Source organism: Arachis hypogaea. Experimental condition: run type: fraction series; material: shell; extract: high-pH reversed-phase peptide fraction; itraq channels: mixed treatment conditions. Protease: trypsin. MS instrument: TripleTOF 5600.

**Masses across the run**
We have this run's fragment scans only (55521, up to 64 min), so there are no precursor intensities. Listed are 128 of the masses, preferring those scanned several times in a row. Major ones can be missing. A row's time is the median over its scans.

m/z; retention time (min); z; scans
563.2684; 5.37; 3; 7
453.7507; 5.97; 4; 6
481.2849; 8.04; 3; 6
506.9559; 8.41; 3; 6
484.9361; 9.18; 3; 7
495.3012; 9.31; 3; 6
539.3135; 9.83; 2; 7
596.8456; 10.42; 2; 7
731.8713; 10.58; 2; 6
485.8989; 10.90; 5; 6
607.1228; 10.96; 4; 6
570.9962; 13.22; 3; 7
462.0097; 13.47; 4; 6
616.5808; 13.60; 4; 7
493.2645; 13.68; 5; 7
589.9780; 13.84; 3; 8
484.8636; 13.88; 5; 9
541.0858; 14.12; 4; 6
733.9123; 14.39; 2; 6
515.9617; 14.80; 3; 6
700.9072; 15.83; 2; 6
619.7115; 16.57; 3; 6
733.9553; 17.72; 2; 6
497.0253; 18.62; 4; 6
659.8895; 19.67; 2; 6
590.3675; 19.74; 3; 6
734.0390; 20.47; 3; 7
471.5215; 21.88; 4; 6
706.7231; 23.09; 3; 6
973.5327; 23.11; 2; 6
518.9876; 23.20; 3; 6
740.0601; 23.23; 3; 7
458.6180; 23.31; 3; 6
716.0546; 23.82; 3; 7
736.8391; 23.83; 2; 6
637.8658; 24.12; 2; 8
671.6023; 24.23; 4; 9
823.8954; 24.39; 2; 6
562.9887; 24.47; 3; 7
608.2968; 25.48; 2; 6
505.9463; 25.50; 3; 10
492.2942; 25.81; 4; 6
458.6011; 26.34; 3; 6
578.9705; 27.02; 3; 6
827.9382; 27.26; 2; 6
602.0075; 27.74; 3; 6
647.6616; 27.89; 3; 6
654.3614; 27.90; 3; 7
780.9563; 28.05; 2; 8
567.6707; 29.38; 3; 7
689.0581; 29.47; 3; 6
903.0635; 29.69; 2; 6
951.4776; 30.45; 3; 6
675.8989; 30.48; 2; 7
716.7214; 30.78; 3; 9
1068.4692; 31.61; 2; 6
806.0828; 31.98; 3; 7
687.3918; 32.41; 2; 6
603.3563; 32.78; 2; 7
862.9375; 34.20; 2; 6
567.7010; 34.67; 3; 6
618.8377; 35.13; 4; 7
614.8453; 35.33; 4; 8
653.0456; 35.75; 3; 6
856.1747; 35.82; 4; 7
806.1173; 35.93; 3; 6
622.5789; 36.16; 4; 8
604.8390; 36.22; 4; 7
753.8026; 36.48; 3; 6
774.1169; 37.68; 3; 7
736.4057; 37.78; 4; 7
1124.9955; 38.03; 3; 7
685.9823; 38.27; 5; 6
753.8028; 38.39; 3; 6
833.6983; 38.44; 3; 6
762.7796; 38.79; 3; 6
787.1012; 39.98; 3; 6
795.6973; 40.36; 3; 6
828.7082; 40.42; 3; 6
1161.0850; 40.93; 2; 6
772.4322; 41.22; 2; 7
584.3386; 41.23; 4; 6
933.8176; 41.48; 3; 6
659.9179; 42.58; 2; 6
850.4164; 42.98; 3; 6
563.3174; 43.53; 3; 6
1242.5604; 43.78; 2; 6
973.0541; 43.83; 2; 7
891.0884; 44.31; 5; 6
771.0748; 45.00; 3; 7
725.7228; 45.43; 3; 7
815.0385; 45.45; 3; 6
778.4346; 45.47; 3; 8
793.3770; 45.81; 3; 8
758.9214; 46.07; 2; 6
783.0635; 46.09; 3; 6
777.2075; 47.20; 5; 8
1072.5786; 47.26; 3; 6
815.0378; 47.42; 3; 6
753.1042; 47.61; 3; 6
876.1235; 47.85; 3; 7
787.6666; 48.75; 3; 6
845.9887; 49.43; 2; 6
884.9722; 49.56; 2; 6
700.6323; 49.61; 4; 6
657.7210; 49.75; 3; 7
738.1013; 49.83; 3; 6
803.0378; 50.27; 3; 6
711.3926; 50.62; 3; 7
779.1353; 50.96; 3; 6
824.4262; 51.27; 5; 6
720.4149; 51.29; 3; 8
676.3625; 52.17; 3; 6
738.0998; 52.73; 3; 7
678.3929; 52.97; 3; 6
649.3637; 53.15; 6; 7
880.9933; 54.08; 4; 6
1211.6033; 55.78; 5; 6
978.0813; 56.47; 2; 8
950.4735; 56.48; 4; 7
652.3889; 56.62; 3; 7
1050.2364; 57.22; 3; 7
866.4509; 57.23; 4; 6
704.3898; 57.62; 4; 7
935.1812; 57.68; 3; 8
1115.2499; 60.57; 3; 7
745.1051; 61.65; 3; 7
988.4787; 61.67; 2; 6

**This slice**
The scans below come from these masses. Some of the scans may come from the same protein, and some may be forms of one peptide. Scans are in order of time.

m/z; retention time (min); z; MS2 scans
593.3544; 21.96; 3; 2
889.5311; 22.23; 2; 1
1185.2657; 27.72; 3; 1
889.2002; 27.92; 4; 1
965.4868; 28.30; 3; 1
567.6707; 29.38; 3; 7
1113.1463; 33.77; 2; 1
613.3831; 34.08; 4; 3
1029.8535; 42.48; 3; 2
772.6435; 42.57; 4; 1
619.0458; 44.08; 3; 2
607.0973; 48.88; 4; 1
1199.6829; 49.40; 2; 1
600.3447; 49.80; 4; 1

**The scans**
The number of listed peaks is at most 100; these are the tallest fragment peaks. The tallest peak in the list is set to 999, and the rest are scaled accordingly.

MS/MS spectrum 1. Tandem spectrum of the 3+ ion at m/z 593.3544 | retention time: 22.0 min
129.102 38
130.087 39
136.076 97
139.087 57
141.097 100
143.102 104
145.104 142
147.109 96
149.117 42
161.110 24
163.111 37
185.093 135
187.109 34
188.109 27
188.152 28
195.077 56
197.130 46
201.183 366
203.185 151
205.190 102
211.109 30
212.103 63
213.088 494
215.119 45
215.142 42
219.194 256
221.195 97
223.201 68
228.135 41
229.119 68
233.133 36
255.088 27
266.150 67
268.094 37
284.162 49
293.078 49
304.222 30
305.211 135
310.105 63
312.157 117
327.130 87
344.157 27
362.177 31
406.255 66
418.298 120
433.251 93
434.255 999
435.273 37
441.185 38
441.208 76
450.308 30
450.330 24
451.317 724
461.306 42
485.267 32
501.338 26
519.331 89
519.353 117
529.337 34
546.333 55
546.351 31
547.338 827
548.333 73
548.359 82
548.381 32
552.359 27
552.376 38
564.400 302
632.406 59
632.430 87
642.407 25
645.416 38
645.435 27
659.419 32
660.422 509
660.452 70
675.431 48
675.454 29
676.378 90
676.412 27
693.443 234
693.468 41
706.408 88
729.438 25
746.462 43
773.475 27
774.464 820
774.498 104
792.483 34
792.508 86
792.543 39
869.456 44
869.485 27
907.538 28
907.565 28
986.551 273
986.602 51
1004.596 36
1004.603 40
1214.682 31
Marked peaks: b1 at 434.255, b2 at 547.338, b4 at 774.464, y1 at 451.317, b3 at 660.422, int(PD) at 213.088, y2 at 564.400, b6 at 986.551, y3 at 693.443, intact tag at 305.211, int(PD-CO) at 185.093, int(PDV) at 312.157, y4-H2O at 774.498, int(NPD) at 327.130, a3 at 632.430, y4 at 792.508, int(VE) at 229.119, a1 at 406.255, int(NP) at 212.103, y3-H2O at 675.431, int(IN) at 228.135, y6 at 1004.596, y8-NH3 at 1214.682, int(VE-H2O) at 211.109, y5 at 907.538, y3-NH3 at 676.412, b3-H2O at 642.407
First choice: (itraq8)-ELINPDVEIK(itraq8)
ID confidence: 99%
Protein: UDP-glucuronate decarboxylase (Ahy_B03g068404, A0A445A9Z7)

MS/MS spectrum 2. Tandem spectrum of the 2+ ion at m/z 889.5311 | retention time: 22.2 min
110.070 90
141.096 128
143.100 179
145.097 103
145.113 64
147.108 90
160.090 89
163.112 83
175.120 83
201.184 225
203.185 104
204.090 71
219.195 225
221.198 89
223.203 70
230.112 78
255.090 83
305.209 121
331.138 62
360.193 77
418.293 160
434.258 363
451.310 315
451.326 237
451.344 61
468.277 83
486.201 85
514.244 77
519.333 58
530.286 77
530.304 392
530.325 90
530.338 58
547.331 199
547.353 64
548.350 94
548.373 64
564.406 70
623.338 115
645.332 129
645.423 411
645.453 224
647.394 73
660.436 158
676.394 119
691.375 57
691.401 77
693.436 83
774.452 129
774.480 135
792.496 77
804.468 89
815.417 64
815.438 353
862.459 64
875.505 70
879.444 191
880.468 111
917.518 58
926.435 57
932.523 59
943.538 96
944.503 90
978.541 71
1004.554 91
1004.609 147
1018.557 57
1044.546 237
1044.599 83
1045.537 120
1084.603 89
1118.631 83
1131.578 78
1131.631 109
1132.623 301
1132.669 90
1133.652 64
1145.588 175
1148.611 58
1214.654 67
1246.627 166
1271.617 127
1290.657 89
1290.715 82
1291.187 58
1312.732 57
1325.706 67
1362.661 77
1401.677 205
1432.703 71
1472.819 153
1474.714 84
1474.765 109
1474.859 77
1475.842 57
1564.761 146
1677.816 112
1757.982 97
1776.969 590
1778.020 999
The same neutral mass as scan 1, in a different charge state and at about the same time. The peaks in common include scan 1's b1, b2, b3, b4, y1, y2, y3 and y6.
Marked peaks: b1 at 434.258, y1 at 451.326, b2 at 547.331, b3 at 660.436, y6 at 1004.609, b4 at 774.480, y7 at 1118.631, y3 at 693.436, y2 at 564.406, b8 at 1214.654
First choice: (itraq8)-ELINPDVEIK(itraq8)
ID confidence: 90%
Protein: UDP-glucuronate decarboxylase (Ahy_B03g068404, A0A445A9Z7)

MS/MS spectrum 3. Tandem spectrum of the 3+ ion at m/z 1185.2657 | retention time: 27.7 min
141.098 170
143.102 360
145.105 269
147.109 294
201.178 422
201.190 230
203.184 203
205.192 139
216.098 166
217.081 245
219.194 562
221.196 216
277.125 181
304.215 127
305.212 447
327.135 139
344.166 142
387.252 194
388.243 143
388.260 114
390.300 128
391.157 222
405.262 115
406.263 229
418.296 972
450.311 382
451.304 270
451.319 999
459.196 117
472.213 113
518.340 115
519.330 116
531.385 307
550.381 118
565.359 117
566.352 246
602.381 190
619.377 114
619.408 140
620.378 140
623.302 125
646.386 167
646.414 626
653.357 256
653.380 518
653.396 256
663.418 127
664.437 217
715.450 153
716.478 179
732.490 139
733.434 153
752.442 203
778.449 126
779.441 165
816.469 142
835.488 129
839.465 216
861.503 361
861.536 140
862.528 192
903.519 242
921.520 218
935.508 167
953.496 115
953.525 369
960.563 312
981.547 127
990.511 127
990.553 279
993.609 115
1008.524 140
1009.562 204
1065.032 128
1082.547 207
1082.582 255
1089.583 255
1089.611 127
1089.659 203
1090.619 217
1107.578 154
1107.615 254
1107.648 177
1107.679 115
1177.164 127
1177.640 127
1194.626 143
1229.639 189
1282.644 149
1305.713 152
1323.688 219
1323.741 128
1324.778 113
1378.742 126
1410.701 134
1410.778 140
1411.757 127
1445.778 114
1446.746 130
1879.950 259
Marked peaks: y1 at 451.319, b1 at 418.296, b3 at 646.414, y3 at 653.380, intact tag at 305.212, y6 at 953.525, b2 at 531.385, b7-H2O at 990.553, b15 at 1879.950, b8 at 1107.615, y2 at 566.352, b6-H2O at 903.519, b10 at 1323.688, b6 at 921.520, y5 at 839.465, y7 at 1082.547, y4 at 752.442, y8 at 1229.639, y6-H2O at 935.508, b4 at 733.434, b5-H2O at 816.469, b11 at 1410.701, a1 at 390.300, b8-H2O at 1089.611
First choice: (itraq8)-ILDSTSSVSESQQNVQTSEFENSVSDK(itraq8)
ID confidence: 99%
Protein: Tetratricopeptide SHNi-TPR domain-containing protein (Ahy_B05g079494, A0A444Z9Z3)

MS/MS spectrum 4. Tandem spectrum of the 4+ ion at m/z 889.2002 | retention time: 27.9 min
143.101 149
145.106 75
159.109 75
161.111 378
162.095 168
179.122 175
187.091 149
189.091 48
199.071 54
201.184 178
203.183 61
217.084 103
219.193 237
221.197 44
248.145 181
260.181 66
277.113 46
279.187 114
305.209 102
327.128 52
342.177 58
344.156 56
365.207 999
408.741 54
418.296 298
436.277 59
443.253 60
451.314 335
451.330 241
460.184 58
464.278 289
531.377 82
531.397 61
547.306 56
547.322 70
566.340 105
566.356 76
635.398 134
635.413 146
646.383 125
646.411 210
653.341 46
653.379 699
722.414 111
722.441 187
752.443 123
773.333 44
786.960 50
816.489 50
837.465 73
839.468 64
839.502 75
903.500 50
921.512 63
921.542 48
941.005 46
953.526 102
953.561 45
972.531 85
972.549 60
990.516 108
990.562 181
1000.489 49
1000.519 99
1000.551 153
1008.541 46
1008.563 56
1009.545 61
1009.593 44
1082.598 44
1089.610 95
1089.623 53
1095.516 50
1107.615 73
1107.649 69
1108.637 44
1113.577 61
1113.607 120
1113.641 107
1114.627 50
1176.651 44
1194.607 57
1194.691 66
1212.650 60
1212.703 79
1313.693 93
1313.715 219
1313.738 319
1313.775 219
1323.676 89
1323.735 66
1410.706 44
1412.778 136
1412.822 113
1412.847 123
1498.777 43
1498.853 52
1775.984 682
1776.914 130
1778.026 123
The same neutral mass as scan 3, at another charge and at about the same time. Recurring here: scan 3's b10, b11, y1, y2, y3, y4, y5 and y6.
Marked peaks: y3 at 653.379, y1 at 451.314, b1 at 418.296, b3 at 646.411, y4 at 752.443, b7-H2O at 990.516, y2 at 566.340, intact tag at 305.209, y6 at 953.526, b8-H2O at 1089.610, b10 at 1323.676, b2 at 531.377, b8 at 1107.615, y5 at 839.468, b6 at 921.512, int(QNV) at 342.177, int(SQQ) at 344.156, b5-H2O at 816.489, b6-H2O at 903.500, b7 at 1008.541, b9-H2O at 1176.651, b11 at 1410.706
First choice: (itraq8)-ILDSTSSVSESQQNVQTSEFENSVSDK(itraq8)
ID confidence: 99%
Protein: Tetratricopeptide SHNi-TPR domain-containing protein (Ahy_B05g079494, A0A444Z9Z3)

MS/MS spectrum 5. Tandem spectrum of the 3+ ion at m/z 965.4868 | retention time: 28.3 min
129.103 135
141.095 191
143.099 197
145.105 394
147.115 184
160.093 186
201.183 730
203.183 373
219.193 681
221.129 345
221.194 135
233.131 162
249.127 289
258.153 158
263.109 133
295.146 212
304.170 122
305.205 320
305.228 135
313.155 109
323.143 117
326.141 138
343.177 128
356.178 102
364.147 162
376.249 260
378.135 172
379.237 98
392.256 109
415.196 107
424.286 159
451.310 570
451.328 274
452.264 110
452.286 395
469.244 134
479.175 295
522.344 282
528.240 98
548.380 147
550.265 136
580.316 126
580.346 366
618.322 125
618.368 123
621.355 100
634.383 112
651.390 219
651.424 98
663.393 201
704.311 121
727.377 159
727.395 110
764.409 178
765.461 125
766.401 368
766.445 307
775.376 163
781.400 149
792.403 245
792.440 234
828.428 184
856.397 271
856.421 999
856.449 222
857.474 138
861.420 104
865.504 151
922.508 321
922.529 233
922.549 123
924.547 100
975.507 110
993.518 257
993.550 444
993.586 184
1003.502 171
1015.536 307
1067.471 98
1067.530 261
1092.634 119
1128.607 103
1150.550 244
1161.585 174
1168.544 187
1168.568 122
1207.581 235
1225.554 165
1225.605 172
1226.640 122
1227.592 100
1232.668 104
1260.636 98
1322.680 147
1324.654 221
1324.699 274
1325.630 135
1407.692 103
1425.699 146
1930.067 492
Marked peaks: b4 at 856.421, y1 at 451.310, y7 at 993.550, b1 at 452.286, b2 at 580.346, y6 at 922.508, b6 at 1067.530, b7-H2O at 1150.550, b8-H2O at 1207.581, b9 at 1324.654, y3 at 651.390, a4 at 828.428, b8-CH4SO at 1161.585, b8 at 1225.605, b3 at 727.377, a1 at 424.286, y5 at 865.504, y10 at 1322.680, b10 at 1425.699, int(PNTGV) at 469.244, b7 at 1168.568, y8 at 1092.634, y3-NH3 at 634.383, int(PNT) at 313.155, b10-H2O at 1407.692
First choice: (itraq8)-FQM(ox)EPNTGVTFDDVAGVDEAK(itraq8)
ID confidence: 99%
Protein: AAA+ ATPase domain-containing protein (Ahy_A03g010386, A0A445DM32)

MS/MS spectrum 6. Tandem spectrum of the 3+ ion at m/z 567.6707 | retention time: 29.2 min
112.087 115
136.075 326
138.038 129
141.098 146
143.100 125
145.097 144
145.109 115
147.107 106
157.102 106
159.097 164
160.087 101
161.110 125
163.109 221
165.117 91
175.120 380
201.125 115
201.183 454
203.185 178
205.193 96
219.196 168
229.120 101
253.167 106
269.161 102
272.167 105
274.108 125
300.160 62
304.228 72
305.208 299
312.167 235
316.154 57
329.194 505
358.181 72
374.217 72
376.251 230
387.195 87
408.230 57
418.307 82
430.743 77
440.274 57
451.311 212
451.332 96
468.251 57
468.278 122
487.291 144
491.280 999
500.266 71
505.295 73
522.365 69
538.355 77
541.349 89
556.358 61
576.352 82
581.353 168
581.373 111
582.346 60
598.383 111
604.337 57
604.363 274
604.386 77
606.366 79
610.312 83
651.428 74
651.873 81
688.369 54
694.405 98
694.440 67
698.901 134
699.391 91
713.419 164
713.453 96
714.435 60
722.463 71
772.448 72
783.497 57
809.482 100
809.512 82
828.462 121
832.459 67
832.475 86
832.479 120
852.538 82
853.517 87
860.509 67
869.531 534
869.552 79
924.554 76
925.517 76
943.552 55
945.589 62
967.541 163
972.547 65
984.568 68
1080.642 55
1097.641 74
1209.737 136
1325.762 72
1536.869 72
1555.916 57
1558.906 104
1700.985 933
Marked peaks: b2 at 491.280, y8 at 869.531, y3 at 329.194, y1 at 175.120, b3 at 604.363, y3-NH3 at 312.167, b1 at 376.251, y5-NH3 at 581.353, y9-NH3 at 967.541, R-NH3 immonium at 112.087, y5 at 598.383, b5 at 832.475, y10 at 1097.641, y12 at 1325.762, y9 at 984.568, y6-NH3 at 694.440, b7-H2O at 972.547, int(LDS) at 316.154
First choice: (itraq8)-ADILDSALLRPGR
ID confidence: 99%
Protein: AAA+ ATPase domain-containing protein (Ahy_A03g010386, A0A445DM32)

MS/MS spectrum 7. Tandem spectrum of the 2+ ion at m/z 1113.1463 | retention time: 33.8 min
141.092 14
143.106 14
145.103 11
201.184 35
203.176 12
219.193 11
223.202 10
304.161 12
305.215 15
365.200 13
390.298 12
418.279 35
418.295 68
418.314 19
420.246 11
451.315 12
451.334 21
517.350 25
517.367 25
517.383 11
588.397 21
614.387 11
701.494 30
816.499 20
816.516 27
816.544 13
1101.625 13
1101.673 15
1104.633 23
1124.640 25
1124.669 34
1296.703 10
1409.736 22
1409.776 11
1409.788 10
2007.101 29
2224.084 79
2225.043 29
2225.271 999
Marked peaks: b1 at 418.295, b4 at 701.494, b5 at 816.516, y6 at 1124.640, b2 at 517.367, p-NH3 2+ at 1104.633, b3 at 588.397, intact tag at 305.215, b8 at 1101.625, y1 at 451.315, a1 at 390.298, y2 at 614.387, y8 at 1296.703, y9 at 1409.788
First choice: (itraq8)-LVAIDLGDRPAWYK(itraq8)
ID confidence: 99%
Protein: glutathione transferase (Ahy_B02g059269, A0A445AGE9)

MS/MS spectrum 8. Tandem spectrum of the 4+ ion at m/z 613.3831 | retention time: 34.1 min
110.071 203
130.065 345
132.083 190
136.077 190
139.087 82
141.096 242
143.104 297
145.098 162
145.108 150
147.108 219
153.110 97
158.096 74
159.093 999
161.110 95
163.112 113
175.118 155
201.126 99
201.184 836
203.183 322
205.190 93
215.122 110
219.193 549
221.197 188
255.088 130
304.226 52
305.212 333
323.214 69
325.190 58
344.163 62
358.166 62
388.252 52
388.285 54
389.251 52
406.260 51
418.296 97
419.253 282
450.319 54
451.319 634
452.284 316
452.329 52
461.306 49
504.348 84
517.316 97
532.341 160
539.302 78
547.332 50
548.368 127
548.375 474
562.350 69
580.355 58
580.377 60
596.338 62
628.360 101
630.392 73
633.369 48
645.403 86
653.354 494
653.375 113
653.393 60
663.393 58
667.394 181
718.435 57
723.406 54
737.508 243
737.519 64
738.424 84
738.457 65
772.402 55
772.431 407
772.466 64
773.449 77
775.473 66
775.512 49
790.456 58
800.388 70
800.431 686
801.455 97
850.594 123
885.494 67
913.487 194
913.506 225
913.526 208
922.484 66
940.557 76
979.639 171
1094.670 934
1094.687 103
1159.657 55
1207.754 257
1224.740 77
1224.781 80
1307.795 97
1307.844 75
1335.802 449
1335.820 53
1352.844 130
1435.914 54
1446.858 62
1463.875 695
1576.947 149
Marked peaks: b4 at 1094.670, b7 at 1463.875, y1 at 451.319, b6 at 1335.802, intact tag at 305.212, b5 at 1207.754, b1 at 737.508, b3 at 979.639, b8 at 1576.947, y2 at 548.368, b2 at 850.594, b7-NH3 at 1446.858, int(LNP) at 325.190, y4 2+ at 388.252, y4 at 775.512
First choice: (itraq8)-K(itraq8)LEDLQQLVLNPK(itraq8)
ID confidence: 99%
Protein: Tetratricopeptide SHNi-TPR domain-containing protein (Ahy_B05g079494, A0A444Z9Z3)

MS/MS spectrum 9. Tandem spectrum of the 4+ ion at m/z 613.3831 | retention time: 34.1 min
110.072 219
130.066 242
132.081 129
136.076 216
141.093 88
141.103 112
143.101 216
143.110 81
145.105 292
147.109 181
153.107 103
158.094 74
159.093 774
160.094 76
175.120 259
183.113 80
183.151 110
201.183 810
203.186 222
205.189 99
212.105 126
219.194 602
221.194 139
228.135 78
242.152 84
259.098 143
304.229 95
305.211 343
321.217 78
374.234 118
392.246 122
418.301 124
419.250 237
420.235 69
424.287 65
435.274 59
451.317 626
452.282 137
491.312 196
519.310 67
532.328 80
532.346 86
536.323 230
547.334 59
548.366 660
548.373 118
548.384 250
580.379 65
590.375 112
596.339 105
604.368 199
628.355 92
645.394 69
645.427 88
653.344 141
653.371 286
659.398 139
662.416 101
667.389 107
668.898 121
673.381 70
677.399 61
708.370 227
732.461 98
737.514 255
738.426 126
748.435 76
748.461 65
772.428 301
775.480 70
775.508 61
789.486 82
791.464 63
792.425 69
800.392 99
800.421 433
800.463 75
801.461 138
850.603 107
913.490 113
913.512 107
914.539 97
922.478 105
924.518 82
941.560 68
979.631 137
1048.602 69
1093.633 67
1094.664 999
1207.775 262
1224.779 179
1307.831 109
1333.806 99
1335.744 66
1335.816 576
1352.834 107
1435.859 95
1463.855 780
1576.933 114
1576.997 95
Same precursor as scan 8 and at about the same time. Shared peaks include scan 8's b3, b4, b6, b7, b8, y1, y2 and y4.
Marked peaks: b4 at 1094.664, b7 at 1463.855, y1 at 451.317, b6 at 1335.816, intact tag at 305.211, b1 at 737.514, b5 2+ at 604.368, b6-H2O 2+ at 659.398, b3 at 979.631, y2 at 548.373, b8 at 1576.933, b2 at 850.603, y3 at 662.416, y3-NH3 at 645.394, y4 at 775.508
First choice: (itraq8)-K(itraq8)LEDLQQLVLNPK(itraq8)
ID confidence: 99%
Protein: Tetratricopeptide SHNi-TPR domain-containing protein (Ahy_B05g079494, A0A444Z9Z3)

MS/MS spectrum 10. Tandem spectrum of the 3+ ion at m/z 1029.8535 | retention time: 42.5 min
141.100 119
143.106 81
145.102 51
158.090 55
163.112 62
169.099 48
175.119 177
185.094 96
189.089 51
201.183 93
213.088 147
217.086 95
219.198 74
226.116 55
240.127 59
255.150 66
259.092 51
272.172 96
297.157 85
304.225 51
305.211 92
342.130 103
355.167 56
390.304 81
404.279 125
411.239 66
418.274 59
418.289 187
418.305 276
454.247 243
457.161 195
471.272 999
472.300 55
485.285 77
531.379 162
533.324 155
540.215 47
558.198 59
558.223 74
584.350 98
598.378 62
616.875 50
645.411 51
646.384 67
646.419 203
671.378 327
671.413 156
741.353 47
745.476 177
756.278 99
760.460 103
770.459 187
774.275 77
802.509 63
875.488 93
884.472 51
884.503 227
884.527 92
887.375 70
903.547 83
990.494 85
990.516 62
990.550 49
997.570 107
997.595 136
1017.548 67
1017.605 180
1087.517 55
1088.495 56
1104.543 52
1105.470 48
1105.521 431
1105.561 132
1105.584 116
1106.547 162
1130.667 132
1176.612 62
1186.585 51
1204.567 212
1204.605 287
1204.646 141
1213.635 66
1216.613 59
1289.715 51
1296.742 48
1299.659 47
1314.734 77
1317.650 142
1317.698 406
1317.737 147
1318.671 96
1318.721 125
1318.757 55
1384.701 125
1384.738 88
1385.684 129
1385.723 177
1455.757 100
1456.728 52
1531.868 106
Marked peaks: y5 at 471.272, b7 at 1105.521, b9 at 1317.698, y7 at 671.378, b8 at 1204.605, y5-NH3 at 454.247, y9 at 884.503, y8 at 770.459, b1 at 418.289, y1 at 175.119, b2 at 531.379, y10 at 997.570, int(PDE) at 342.130, b4 at 760.460, y6 at 584.350, b5 at 875.488, intact tag at 305.211, b6 at 990.494, int(PGAA) at 297.157, a1 at 390.304, y12 at 1213.635, int(PDEDT) at 558.198, b7-NH3 at 1088.495, int(PGA) at 226.116, y1-NH3 at 158.090, b7-H2O at 1087.517, b3 at 645.411, b8-H2O at 1186.585, b9-H2O at 1299.659
First choice: (itraq8)-LLNDDDDVIPDEDTSELNVSIPGAAR
ID confidence: 99%
Protein: Translation initiation factor IF-2, chloroplastic (Ahy_A07g036905, A0A445CHB0)

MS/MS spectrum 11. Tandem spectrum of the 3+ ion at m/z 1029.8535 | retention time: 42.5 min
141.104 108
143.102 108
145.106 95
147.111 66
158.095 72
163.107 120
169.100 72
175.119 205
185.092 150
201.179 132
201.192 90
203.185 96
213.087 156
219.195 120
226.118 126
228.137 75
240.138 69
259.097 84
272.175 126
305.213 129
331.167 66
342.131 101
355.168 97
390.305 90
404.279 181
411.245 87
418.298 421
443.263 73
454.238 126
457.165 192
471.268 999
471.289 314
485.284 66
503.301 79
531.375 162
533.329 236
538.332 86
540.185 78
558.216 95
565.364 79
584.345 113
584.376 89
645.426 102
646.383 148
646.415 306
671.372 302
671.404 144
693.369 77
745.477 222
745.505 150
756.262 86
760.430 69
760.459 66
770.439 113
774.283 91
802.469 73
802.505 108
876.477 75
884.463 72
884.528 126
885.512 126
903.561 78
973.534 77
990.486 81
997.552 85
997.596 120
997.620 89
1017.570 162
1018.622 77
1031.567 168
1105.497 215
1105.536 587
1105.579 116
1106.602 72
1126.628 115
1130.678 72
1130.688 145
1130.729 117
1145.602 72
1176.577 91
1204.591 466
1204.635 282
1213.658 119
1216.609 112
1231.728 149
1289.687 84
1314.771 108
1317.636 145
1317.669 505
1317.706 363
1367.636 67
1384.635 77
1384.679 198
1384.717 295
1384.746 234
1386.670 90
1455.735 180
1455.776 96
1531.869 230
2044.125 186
The same precursor as scan 10 and at about the same time. Shared peaks include scan 10's b7, b8, b9, y1, y5, y6, y7 and y12.
Marked peaks: y5 at 471.268, b7 at 1105.536, b9 at 1317.669, b8 at 1204.591, b1 at 418.298, y7 at 671.372, y1 at 175.119, b2 at 531.375, intact tag at 305.213, y5-NH3 at 454.238, int(PGA) at 226.118, y10 at 997.596, y12 at 1213.658, y11 at 1126.628, y8 at 770.439, y6 at 584.345, b3 at 645.426, int(PDE) at 342.131, a1 at 390.305, a9 at 1289.687, b6 at 990.486, y1-NH3 at 158.095, b4 at 760.459
First choice: (itraq8)-LLNDDDDVIPDEDTSELNVSIPGAAR
ID confidence: 99%
Protein: Translation initiation factor IF-2, chloroplastic (Ahy_A07g036905, A0A445CHB0)

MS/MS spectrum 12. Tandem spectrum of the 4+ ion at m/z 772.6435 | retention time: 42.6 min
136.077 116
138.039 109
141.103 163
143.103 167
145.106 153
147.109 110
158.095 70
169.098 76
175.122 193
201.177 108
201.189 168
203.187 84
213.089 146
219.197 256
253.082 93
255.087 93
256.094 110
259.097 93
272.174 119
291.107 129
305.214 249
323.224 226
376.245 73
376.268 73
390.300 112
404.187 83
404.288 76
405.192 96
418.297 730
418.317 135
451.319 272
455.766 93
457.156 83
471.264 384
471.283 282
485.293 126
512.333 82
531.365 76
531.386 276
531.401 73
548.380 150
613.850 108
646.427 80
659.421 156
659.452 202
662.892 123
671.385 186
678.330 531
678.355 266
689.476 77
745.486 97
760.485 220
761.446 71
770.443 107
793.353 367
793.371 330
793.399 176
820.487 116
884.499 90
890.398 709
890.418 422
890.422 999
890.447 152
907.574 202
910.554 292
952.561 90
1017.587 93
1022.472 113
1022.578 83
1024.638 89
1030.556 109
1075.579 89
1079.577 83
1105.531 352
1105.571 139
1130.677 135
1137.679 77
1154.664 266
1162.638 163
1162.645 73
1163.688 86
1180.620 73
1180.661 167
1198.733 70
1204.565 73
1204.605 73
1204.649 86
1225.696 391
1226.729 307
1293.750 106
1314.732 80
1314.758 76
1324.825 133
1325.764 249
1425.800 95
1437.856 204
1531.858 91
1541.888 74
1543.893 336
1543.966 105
The same neutral mass as scan 10, in a different charge state and at about the same time. Shared peaks include that scan's b1, b2, b7, b8, y5, y7, y8 and y9.
Marked peaks: b1 at 418.297, y5 at 471.264, b7 at 1105.531, b2 at 531.386, intact tag at 305.214, y7 at 671.385, a1 at 390.300, y8 at 770.443, y9 at 884.499, b8 at 1204.605, y1-NH3 at 158.095
First choice: (itraq8)-LLNDDDDVIPDEDTSELNVSIPGAAR
ID confidence: 90%
Protein: Translation initiation factor IF-2, chloroplastic (Ahy_A07g036905, A0A445CHB0)

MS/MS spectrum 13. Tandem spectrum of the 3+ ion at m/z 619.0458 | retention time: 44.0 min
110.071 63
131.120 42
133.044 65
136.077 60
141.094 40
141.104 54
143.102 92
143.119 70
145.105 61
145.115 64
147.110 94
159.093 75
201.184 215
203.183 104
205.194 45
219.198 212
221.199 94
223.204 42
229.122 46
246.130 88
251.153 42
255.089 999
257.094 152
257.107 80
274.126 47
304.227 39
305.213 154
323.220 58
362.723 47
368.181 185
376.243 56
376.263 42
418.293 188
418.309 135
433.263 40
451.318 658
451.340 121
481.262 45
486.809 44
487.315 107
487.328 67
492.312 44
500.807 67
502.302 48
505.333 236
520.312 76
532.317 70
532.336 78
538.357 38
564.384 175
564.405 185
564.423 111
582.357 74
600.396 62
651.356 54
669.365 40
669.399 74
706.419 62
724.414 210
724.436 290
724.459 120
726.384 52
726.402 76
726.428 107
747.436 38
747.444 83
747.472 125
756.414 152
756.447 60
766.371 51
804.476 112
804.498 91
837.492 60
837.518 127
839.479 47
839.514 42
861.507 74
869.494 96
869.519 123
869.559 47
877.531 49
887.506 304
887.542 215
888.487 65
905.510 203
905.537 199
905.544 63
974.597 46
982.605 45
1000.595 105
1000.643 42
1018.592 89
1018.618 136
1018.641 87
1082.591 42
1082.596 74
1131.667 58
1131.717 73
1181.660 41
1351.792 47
Marked peaks: y1 at 451.318, b6-H2O at 887.506, y3 at 724.436, b2 at 505.333, b6 at 905.537, b1 at 418.293, y2 at 564.405, intact tag at 305.213, b7 at 1018.618, y4 at 837.518, b5 at 804.476, b2-H2O at 487.315, b7-H2O at 1000.595, b4 at 747.444, C(cam) immonium at 133.044, b3-H2O at 600.396, a6 at 877.531, y3 2+ at 362.723
First choice: (itraq8)-LSIEGTLLC(cam)LK(itraq8)
ID confidence: 99%
Protein: Glycoside hydrolase family 5 domain-containing protein (Ahy_B08g089072, A0A444XWL3)

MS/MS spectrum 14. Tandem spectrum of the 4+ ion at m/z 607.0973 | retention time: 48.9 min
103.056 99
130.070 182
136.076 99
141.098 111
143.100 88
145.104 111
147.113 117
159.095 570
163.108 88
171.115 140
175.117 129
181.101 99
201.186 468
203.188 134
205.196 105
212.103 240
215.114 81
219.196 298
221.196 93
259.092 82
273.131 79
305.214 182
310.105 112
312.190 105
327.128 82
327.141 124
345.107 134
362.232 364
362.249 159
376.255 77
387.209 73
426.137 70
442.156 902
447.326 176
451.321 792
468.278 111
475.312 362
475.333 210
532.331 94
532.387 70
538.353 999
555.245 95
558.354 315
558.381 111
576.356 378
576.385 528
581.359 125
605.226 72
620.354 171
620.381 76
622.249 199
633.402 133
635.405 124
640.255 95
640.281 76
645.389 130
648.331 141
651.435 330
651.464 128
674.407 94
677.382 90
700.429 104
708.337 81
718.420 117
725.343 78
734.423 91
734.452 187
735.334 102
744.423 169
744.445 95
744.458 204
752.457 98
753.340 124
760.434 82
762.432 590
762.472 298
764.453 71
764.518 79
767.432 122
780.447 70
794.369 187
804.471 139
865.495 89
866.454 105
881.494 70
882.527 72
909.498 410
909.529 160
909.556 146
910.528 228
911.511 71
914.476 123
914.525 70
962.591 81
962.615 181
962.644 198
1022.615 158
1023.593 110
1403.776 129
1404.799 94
Marked peaks: y2 at 538.353, int(PNDD) at 442.156, y1 at 451.321, b4 at 762.432, b5 at 909.498, b3 at 576.356, b1 at 362.232, b2 at 475.312, y3 at 651.435, b3-H2O at 558.354, a4 at 734.452, intact tag at 305.214, y6 at 962.615, a2 at 447.326, b6 at 1022.615, y10 at 1403.776, int(PTL) at 312.190, b4-H2O at 744.445, int(PNDDPT) at 640.255, int(PND) at 327.128, y4 at 764.518
First choice: (itraq8)-GLTWFIPNDDPTLISK(itraq8)
ID confidence: 99%
Protein: a variant or close relative of AAA+ ATPase domain-containing protein (Ahy_A03g010386, A0A445DM32)

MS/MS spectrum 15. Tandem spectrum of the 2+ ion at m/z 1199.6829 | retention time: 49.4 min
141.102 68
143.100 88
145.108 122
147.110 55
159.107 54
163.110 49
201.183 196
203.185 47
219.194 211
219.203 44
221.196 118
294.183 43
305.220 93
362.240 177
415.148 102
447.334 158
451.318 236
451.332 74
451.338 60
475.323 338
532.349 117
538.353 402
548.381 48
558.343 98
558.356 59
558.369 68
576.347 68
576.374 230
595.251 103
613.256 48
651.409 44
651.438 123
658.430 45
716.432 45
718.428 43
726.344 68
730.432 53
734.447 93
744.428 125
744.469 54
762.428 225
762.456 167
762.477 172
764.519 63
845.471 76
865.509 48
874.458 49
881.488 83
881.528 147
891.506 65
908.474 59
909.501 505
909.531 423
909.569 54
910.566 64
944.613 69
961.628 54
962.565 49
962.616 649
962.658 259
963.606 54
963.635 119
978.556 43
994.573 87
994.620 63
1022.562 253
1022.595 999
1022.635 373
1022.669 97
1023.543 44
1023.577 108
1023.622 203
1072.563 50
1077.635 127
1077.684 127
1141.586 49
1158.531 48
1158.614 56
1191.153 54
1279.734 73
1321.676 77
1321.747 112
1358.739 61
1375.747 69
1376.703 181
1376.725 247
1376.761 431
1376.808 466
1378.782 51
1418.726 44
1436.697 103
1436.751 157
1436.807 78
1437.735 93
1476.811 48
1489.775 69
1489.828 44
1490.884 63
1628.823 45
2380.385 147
Marked peaks: b6 at 1022.595, y6 at 962.616, b5 at 909.501, y10 at 1376.761, y2 at 538.353, b2 at 475.323, y1 at 451.318, b3 at 576.374, b1 at 362.240, b4 at 762.456, b10 at 1436.751, y7 at 1077.635, b4-H2O at 744.428, y3 at 651.438, int(PSDD) at 415.148, y6-H2O at 944.613, b5-H2O at 891.506, y4 at 764.519, y10-H2O at 1358.739, b3-H2O at 558.356, p-NH3 2+ at 1191.153, a3 at 548.381, y11 at 1489.828, b10-H2O at 1418.726
First choice: (itraq8)-GLTWFIPSDDPTLISK(itraq8)
ID confidence: 99%
Protein: AAA+ ATPase domain-containing protein (Ahy_A03g010386, A0A445DM32)

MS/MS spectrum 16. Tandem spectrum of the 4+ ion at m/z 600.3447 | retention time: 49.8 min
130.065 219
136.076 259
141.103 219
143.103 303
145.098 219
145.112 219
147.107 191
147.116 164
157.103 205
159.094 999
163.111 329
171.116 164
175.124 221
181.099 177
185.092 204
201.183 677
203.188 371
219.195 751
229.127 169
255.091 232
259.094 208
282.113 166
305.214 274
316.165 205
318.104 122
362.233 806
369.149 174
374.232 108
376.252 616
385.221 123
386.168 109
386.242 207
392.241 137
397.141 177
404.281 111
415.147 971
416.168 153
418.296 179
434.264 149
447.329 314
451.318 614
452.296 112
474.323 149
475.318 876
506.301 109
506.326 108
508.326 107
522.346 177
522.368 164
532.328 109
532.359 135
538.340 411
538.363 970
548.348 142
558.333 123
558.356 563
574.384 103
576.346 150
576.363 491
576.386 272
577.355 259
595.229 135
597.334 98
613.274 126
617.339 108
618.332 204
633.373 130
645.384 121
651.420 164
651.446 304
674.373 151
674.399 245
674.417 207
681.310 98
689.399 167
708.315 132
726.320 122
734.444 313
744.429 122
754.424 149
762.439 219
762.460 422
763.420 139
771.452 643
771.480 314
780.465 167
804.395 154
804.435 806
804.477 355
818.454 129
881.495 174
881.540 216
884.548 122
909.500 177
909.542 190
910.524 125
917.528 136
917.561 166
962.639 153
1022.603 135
The same neutral mass as scan 15, at another charge and at about the same time. The peaks in common include that scan's b2, b3, b4, b5, b6, y1, y2 and y3.
Marked peaks: W immonium at 159.094, int(PSDD) at 415.147, b2 at 475.318, b1 at 362.233, y1 at 451.318, b3-H2O at 558.356, b3 at 576.363, y2 at 538.340, a2 at 447.329, a4 at 734.444, y3 at 651.446, intact tag at 305.214, b4 at 762.439, b5 at 909.500, b6 at 1022.603, b4-H2O at 744.429
First choice: (itraq8)-GLTWFIPSDDPTLISK(itraq8)
ID confidence: 99%
Protein: AAA+ ATPase domain-containing protein (Ahy_A03g010386, A0A445DM32)
Likely interfering peptide: (itraq8)-AVVDDILPPAFLAR, charge 3, m/z 601.02; its peaks: b3 at 574.384, y6 at 674.399, y7 at 771.452, b5 at 804.435, b6 at 917.528

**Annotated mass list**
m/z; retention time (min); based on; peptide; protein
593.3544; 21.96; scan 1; (itraq8)-ELINPDVEIK(itraq8); UDP-glucuronate decarboxylase (A0A445A9Z7)
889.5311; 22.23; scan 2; (itraq8)-ELINPDVEIK(itraq8); UDP-glucuronate decarboxylase (A0A445A9Z7)
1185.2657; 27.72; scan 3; (itraq8)-ILDSTSSVSESQQNVQTSEFENSVSDK(itraq8); Tetratricopeptide SHNi-TPR domain-containing protein (A0A444Z9Z3)
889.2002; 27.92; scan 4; (itraq8)-ILDSTSSVSESQQNVQTSEFENSVSDK(itraq8); Tetratricopeptide SHNi-TPR domain-containing protein (A0A444Z9Z3)
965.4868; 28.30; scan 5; (itraq8)-FQM(ox)EPNTGVTFDDVAGVDEAK(itraq8); AAA+ ATPase domain-containing protein (A0A445DM32)
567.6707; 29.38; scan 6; (itraq8)-ADILDSALLRPGR; AAA+ ATPase domain-containing protein (A0A445DM32)
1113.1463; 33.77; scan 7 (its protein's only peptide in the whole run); (itraq8)-LVAIDLGDRPAWYK(itraq8); glutathione transferase (A0A445AGE9) (rests on one peptide)
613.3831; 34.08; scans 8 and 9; (itraq8)-K(itraq8)LEDLQQLVLNPK(itraq8); Tetratricopeptide SHNi-TPR domain-containing protein (A0A444Z9Z3)
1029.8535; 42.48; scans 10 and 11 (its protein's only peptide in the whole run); (itraq8)-LLNDDDDVIPDEDTSELNVSIPGAAR; Translation initiation factor IF-2, chloroplastic (A0A445CHB0) (rests on one peptide)
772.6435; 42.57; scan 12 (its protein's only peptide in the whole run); (itraq8)-LLNDDDDVIPDEDTSELNVSIPGAAR; Translation initiation factor IF-2, chloroplastic (A0A445CHB0) (rests on one peptide)
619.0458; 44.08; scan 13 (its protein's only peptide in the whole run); (itraq8)-LSIEGTLLC(cam)LK(itraq8); Glycoside hydrolase family 5 domain-containing protein (A0A444XWL3) (rests on one peptide)
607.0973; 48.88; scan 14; (itraq8)-GLTWFIPNDDPTLISK(itraq8); a variant or close relative of AAA+ ATPase domain-containing protein (A0A445DM32)
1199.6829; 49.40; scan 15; (itraq8)-GLTWFIPSDDPTLISK(itraq8); AAA+ ATPase domain-containing protein (A0A445DM32)
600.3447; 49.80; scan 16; (itraq8)-GLTWFIPSDDPTLISK(itraq8); AAA+ ATPase domain-containing protein (A0A445DM32)

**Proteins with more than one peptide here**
- Scans 3, 4, 8 and 9: 2 peptides of Tetratricopeptide SHNi-TPR domain-containing protein (Ahy_B05g079494, A0A444Z9Z3). These scans cover residues 406-432 and 449-461 of its 556 residues.
- Scans 5, 6, 14, 15 and 16: 4 peptides of AAA+ ATPase domain-containing protein (Ahy_A03g010386, A0A445DM32) or of its close relatives.